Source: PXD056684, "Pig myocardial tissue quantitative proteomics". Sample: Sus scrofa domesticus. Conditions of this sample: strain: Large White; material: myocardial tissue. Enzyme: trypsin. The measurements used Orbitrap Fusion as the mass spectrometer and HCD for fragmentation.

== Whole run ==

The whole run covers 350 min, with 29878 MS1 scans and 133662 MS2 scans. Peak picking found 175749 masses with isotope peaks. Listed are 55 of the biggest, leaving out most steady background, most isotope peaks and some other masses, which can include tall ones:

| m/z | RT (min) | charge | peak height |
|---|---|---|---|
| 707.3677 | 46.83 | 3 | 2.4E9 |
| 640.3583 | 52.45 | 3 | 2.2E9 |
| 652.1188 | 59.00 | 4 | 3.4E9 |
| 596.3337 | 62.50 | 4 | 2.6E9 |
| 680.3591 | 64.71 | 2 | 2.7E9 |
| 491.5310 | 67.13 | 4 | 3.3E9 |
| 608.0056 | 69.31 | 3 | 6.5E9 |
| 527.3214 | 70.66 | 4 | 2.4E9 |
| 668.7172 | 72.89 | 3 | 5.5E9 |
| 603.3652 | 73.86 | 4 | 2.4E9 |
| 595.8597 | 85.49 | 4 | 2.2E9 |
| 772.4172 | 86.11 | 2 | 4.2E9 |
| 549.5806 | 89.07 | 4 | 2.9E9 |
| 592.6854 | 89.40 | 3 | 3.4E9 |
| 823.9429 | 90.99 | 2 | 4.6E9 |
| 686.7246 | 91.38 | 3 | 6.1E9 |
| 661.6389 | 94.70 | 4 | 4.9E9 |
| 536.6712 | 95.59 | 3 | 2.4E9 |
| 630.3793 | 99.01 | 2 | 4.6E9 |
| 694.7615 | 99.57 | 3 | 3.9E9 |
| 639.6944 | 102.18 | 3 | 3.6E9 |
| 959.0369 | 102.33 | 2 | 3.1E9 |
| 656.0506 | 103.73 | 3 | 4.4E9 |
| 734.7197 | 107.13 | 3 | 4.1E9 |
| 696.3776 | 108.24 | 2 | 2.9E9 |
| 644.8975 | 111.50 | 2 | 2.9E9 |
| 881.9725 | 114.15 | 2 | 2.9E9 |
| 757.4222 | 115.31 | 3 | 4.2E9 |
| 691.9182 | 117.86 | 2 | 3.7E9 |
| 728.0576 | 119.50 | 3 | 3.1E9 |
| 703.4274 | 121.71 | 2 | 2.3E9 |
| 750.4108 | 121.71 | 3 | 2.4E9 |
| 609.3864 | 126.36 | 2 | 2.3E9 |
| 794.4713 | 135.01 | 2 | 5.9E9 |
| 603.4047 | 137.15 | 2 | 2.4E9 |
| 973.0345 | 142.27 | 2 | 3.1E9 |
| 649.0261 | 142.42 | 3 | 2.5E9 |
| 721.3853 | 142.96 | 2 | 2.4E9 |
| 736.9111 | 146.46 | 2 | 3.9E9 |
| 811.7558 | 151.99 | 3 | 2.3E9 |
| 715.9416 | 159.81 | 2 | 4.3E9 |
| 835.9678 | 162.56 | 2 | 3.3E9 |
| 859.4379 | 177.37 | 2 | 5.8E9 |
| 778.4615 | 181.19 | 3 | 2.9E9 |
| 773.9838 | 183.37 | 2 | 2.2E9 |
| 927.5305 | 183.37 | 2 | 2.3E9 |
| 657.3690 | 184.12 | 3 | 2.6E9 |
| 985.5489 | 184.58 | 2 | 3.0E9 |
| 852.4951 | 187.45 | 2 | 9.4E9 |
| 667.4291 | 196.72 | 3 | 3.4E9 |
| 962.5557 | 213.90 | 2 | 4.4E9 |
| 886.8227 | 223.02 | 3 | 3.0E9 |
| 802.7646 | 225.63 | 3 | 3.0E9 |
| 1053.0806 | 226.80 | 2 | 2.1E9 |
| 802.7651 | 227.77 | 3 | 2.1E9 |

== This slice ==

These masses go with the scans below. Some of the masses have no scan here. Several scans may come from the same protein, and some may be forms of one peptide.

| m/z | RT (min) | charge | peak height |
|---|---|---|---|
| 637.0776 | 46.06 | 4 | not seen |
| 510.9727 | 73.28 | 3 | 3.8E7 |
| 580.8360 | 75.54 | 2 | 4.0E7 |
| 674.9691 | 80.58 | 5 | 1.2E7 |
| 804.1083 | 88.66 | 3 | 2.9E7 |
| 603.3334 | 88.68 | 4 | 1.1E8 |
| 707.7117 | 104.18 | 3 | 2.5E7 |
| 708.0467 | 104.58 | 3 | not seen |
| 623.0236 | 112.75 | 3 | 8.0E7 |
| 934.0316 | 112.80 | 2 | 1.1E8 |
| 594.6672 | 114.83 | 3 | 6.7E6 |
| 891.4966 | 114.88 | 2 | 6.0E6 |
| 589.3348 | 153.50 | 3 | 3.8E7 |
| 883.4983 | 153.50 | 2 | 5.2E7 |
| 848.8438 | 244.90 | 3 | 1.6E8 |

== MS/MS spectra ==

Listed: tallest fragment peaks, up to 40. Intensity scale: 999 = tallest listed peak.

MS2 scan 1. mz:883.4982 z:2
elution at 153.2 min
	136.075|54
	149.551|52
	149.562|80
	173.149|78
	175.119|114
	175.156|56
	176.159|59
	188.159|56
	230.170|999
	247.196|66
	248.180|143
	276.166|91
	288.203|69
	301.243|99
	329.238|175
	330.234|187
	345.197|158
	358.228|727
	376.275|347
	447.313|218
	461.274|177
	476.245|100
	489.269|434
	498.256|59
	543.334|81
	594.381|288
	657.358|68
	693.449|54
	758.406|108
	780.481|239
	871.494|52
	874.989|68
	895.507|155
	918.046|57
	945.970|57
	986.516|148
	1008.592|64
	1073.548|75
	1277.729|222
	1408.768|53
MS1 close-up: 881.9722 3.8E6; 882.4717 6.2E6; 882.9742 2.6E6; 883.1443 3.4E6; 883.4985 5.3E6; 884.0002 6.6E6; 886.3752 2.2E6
Leading candidate: [TMT6plex]-QMPATIDSVFAK[TMT6plex]
Assignment confidence: high, 99%
Close rivals: none
Annotation:
230.170	tag ion
330.234	a1
358.228	b1
376.275	y1
447.313	y2
461.274	a2
489.269	b2
498.256	internal-PATID
594.381	y3
657.358	b4
693.449	y4
758.406	b5
780.481	y5
871.494	b6
874.989	precursor-NH3 2+
895.507	y6
986.516	b7
1008.592	y7
1073.548	b8
1277.729	y10
1408.768	y11

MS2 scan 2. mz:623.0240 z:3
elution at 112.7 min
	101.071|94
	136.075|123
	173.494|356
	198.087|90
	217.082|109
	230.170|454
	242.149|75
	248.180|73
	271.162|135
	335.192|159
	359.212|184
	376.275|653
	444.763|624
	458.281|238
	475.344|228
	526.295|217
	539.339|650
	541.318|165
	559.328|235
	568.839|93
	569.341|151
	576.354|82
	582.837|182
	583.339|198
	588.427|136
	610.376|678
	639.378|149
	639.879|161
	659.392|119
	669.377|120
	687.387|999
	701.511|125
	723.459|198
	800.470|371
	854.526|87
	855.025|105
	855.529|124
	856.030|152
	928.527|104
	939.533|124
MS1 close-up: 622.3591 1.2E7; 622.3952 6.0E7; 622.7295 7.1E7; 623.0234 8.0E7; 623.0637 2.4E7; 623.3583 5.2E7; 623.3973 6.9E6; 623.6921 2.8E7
Leading candidate: [TMT6plex]-EVTQLQSEIAYK[TMT6plex]
Assignment confidence: high, 99%
Close rivals: none
Annotation:
101.071	Q immonium
136.075	Y immonium
217.082	internal-SE
230.170	tag ion
242.149	internal-QL
359.212	b1
376.275	y1
458.281	b2
539.339	y2
541.318	b3-H2O
559.328	b3
610.376	y3
659.392	a4
669.377	b4-H2O
687.387	b4
723.459	y4
800.470	b5
928.527	b6
939.533	y6

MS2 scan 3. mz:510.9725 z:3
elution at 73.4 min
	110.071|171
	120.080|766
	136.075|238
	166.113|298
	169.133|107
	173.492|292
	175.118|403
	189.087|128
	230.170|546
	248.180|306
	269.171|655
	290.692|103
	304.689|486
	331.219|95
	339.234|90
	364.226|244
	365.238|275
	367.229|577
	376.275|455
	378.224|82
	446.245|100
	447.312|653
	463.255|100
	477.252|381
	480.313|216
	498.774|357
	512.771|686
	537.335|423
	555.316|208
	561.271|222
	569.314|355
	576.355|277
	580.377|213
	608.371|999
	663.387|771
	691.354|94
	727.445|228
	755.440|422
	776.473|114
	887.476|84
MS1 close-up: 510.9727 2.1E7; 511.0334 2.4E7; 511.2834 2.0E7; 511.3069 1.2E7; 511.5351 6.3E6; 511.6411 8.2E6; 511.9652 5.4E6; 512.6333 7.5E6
Leading candidate: [TMT6plex]-HIGAFISEAK[TMT6plex]
Assignment confidence: high, 99%
Close rivals: none
Annotation:
110.071	H immonium
120.080	F immonium
230.170	tag ion
269.171	b3 2+
304.689	b4 2+
339.234	a1
367.229	b1
376.275	y1
378.224	b5 2+
447.312	y2
480.313	b2
537.335	b3
569.314	b9-H2O 2+
576.355	y3
580.377	a4
608.371	b4
663.387	y4
727.445	a5
755.440	b5
776.473	y5

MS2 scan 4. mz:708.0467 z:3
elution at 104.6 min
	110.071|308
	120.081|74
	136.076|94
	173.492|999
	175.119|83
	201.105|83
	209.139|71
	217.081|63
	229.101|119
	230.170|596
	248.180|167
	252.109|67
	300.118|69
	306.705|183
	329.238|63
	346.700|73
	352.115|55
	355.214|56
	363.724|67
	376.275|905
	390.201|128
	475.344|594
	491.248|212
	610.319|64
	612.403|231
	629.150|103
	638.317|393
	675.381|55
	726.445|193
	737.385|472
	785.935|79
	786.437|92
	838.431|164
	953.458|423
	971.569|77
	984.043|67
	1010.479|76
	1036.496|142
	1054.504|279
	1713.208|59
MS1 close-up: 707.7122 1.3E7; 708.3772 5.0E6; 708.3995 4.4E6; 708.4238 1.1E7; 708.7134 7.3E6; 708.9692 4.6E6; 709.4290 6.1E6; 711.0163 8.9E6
Leading candidate: [TMT6plex]-C[Carbamidomethyl]TFVTDTPMLNHVK[TMT6plex] at M+1
Assignment confidence: high, 99%
Close rivals: none
Annotation:
110.071	H immonium
120.081	F immonium
201.105	internal-PM-CO
217.081	internal-TD
229.101	internal-PM
230.170	tag ion
252.109	internal-NH
306.705	y3 2+
355.214	y4-NH3 2+
363.724	y4 2+
376.275	y1
390.201	b1
475.344	y2
491.248	b2
610.319	a3
612.403	y3
638.317	b3
726.445	y4
737.385	b4
838.431	b5
953.458	b6
1036.496	b7-H2O
1054.504	b7

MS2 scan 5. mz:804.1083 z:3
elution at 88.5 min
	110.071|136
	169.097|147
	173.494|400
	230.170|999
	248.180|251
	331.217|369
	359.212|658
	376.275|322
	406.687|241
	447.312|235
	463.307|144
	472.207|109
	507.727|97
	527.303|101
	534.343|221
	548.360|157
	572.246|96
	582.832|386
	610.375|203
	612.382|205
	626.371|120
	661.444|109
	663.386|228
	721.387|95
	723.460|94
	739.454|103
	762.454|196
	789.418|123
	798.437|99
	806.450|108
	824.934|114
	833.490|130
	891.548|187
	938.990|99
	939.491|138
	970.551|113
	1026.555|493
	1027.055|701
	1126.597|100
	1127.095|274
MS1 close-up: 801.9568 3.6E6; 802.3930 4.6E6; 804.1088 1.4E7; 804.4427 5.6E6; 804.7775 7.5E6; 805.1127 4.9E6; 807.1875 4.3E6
Leading candidate: [TMT6plex]-EPAVIGRPDFEHAVEASK[TMT6plex]
Assignment confidence: high, 99%
Close rivals: none
Annotation:
110.071	H immonium
169.097	internal-PA
230.170	tag ion
331.217	a1
359.212	b1
376.275	y1
463.307	y2
527.303	b3
534.343	y3
582.832	b9 2+
626.371	b4
663.386	y4
739.454	b5
762.454	y5
789.418	b12 2+
798.437	precursor-NH3 3+
824.934	b13 2+
833.490	y6
938.990	b15 2+
939.491	b15 2+ 13C
970.551	y7
1026.555	y17 2+
1027.055	y17 2+ 13C

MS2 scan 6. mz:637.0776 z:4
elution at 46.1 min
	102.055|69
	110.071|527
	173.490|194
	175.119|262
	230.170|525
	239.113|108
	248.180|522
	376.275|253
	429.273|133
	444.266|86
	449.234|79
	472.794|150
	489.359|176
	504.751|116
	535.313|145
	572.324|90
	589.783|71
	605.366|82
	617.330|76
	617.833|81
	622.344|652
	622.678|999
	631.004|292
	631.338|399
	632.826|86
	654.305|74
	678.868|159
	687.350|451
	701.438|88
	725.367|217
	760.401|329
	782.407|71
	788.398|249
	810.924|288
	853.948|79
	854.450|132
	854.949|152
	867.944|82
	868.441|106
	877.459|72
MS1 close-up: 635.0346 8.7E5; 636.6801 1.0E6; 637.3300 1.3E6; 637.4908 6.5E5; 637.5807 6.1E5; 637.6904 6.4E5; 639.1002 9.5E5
Leading candidate: [TMT6plex]-DVQDTHTYSAEPDRPDIK[TMT6plex]
Assignment confidence: high, 99%
Close rivals: none
Annotation:
102.055	E immonium
110.071	H immonium
230.170	tag ion
376.275	y1
429.273	y5 2+
444.266	b2
489.359	y2
504.751	b7-H2O 2+
535.313	y7 2+
572.324	b3
632.826	precursor-NH3 4+
678.868	y10 2+
687.350	b4
701.438	y4
760.401	y11 2+
788.398	b5
810.924	y12 2+

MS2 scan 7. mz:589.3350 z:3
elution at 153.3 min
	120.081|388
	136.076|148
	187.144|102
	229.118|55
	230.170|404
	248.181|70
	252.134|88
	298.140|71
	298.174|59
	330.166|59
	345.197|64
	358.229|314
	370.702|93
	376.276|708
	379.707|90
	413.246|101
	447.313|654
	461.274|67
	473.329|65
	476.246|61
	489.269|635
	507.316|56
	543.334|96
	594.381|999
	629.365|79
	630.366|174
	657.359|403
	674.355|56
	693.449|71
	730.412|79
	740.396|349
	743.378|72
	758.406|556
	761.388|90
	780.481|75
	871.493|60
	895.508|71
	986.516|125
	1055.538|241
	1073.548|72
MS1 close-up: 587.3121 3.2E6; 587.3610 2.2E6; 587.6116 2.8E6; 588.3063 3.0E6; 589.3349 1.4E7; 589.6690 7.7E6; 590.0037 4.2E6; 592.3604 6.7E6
The same neutral mass as scan 1, at another charge and at about the same time. Recurring here: scan 1's b7, b8, y1, y2, y3, y4, y5 and y6.
Leading candidate: [TMT6plex]-QMPATIDSVFAK[TMT6plex]
Assignment confidence: high, 99%
Close rivals: none
Annotation:
120.081	F immonium
229.118	internal-ID
230.170	tag ion
330.166	internal-TID
358.229	b1
376.276	y1
447.313	y2
461.274	a2
489.269	b2
594.381	y3
629.365	a4
630.366	y10-H2O 2+
657.359	b4
693.449	y4
730.412	a5
740.396	b5-H2O
758.406	b5
780.481	y5
871.493	b6
895.508	y6
986.516	b7
1055.538	b8-H2O
1073.548	b8

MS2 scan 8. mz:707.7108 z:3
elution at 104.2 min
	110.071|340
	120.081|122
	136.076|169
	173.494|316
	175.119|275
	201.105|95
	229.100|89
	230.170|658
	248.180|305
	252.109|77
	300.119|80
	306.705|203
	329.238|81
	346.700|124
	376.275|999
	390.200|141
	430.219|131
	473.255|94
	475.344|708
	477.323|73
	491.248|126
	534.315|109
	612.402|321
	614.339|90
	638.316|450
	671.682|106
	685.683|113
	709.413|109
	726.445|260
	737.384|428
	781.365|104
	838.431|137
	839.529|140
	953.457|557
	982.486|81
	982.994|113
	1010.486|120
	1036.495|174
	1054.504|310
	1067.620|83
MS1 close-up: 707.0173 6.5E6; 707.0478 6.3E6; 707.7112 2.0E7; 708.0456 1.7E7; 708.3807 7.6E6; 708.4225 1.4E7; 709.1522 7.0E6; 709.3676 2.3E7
Leading candidate: [TMT6plex]-C[Carbamidomethyl]TFVTDTPMLNHVK[TMT6plex]
Assignment confidence: high, 99%
Close rivals: none
Annotation:
110.071	H immonium
120.081	F immonium
201.105	internal-PM-CO
229.100	internal-PM
230.170	tag ion
252.109	internal-NH
306.705	y3 2+
376.275	y1
390.200	b1
475.344	y2
491.248	b2
534.315	y7 2+
612.402	y3
638.316	b3
709.413	y4-NH3
726.445	y4
737.384	b4
838.431	b5
839.529	y5
953.457	b6
1036.495	b7-H2O
1054.504	b7
1067.620	y7

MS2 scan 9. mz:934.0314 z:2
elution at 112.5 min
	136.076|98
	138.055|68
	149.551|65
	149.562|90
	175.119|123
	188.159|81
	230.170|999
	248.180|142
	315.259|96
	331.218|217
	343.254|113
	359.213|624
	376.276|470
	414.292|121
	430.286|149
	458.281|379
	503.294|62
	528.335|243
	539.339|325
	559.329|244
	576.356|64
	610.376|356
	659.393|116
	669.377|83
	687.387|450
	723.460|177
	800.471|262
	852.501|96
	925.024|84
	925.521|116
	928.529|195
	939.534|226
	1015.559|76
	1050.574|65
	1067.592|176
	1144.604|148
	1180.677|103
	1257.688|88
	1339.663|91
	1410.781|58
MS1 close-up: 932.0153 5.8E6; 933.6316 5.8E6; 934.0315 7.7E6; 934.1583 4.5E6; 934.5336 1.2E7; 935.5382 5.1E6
The same neutral mass as scan 2, in a different charge state and at about the same time. Recurring here: that scan's b4, b5, b6, y1, y2, y3, y4 and y6.
Leading candidate: [TMT6plex]-EVTQLQSEIAYK[TMT6plex]
Assignment confidence: high, 99%
Close rivals: none
Annotation:
136.076	Y immonium
230.170	tag ion
331.218	a1
359.213	b1
376.276	y1
430.286	a2
458.281	b2
539.339	y2
559.329	b3
610.376	y3
659.393	a4
669.377	b4-H2O
687.387	b4
723.460	y4
800.471	b5
852.501	y5
925.024	precursor-H2O 2+
925.521	precursor-NH3 2+
928.529	b6
939.534	y6
1015.559	b7
1050.574	y7-NH3
1067.592	y7
1144.604	b8
1180.677	y8
1257.688	b9

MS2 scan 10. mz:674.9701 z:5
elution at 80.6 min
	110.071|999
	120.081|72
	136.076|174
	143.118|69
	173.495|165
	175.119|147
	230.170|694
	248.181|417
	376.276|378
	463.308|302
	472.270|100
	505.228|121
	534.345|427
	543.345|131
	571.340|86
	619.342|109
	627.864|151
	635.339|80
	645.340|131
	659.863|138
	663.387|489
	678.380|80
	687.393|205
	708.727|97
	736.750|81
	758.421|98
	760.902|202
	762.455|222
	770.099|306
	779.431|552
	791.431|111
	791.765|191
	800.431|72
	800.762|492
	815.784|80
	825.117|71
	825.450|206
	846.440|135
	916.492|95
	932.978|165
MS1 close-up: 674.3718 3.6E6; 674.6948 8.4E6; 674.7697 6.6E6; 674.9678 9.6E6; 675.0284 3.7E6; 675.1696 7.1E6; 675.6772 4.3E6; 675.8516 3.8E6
Leading candidate: [TMT6plex]-GQGVM[Oxidation]NK[TMT6plex]EPAVIGRPDFEHAVEASK[TMT6plex] at M+1
Assignment confidence: fairly high, 90%
Close rivals: none
Annotation:
110.071	H immonium
120.081	F immonium
230.170	tag ion
376.276	y1
463.308	y2
472.270	b3
534.345	y3
543.345	a4
571.340	b4
619.342	internal-M[Oxidation]NK[TMT6plex]
659.863	b8 2+
663.387	y4
708.727	b16 3+
762.455	y5
800.762	b18 3+

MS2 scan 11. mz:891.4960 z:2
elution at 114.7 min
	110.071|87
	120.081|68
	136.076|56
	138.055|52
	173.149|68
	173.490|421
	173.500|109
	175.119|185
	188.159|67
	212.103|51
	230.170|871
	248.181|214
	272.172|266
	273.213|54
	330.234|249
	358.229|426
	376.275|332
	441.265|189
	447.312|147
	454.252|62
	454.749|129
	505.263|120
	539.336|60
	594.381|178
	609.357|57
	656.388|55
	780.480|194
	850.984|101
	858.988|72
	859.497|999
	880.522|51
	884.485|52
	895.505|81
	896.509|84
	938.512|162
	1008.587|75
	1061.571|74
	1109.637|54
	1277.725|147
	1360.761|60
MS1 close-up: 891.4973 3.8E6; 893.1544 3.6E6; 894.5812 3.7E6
Against scan 7, this peptide measures about 15.99 Da heavier. The peaks in common include scan 7's b1, y1, y2, y3, y5 and y6. Shifted by that mass: that scan's b2 to 505.263.
Leading candidate: [TMT6plex]-QM[Oxidation]PATIDSVFAK[TMT6plex]
Assignment confidence: high, 99%
Close rivals: none
Annotation:
120.081	F immonium
230.170	tag ion
330.234	a1
358.229	b1
376.275	y1
441.265	b2-CH4SO
447.312	y2
505.263	b2
594.381	y3
609.357	b4-CH4SO
780.480	y5
859.497	precursor-CH4SO 2+
895.505	y6
896.509	y6 13C
938.512	b7-CH4SO
1008.587	y7
1109.637	y8
1277.725	y10
1360.761	y11-CH4SO

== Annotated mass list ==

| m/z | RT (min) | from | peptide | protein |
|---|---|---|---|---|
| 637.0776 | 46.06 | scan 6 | [TMT6plex]-DVQDTHTYSAEPDRPDIK[TMT6plex] | Nebulette isoform 1 (A0A480EV78) |
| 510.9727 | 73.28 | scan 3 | [TMT6plex]-HIGAFISEAK[TMT6plex] | Nebulette isoform 1 (A0A480EV78) |
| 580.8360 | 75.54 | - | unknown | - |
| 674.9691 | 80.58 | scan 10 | [TMT6plex]-GQGVM[Oxidation]NK[TMT6plex]EPAVIGRPDFEHAVEASK[TMT6plex] at M+1 | Nebulette isoform 1 (A0A480EV78) |
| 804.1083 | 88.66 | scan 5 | [TMT6plex]-EPAVIGRPDFEHAVEASK[TMT6plex] | Nebulette isoform 1 (A0A480EV78) |
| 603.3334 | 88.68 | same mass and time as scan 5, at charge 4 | [TMT6plex]-EPAVIGRPDFEHAVEASK[TMT6plex] | Nebulette isoform 1 (A0A480EV78) |
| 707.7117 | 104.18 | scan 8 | [TMT6plex]-C[Carbamidomethyl]TFVTDTPMLNHVK[TMT6plex] | Nebulette isoform 1 (A0A480EV78) |
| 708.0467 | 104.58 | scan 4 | [TMT6plex]-C[Carbamidomethyl]TFVTDTPMLNHVK[TMT6plex] at M+1 | Nebulette isoform 1 (A0A480EV78) |
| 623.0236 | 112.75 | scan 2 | [TMT6plex]-EVTQLQSEIAYK[TMT6plex] | Nebulette isoform 1 (A0A480EV78) |
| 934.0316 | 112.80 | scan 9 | [TMT6plex]-EVTQLQSEIAYK[TMT6plex] | Nebulette isoform 1 (A0A480EV78) |
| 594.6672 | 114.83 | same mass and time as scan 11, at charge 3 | [TMT6plex]-QM[Oxidation]PATIDSVFAK[TMT6plex] | Nebulette isoform 1 (A0A480EV78) |
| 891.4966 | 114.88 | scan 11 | [TMT6plex]-QM[Oxidation]PATIDSVFAK[TMT6plex] | Nebulette isoform 1 (A0A480EV78) |
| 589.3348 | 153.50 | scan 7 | [TMT6plex]-QMPATIDSVFAK[TMT6plex] | Nebulette isoform 1 (A0A480EV78) |
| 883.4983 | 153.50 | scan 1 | [TMT6plex]-QMPATIDSVFAK[TMT6plex] | Nebulette isoform 1 (A0A480EV78) |
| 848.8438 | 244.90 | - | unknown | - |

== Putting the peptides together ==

- Scans 1, 2, 3, 4, 5, 6, 7, 8, 9, 10 and 11: 7 peptides of Nebulette isoform 1 (A0A480EV78). These scans cover residues 65-88, 104-127, 166-183 and 200-224 of its 1013 residues.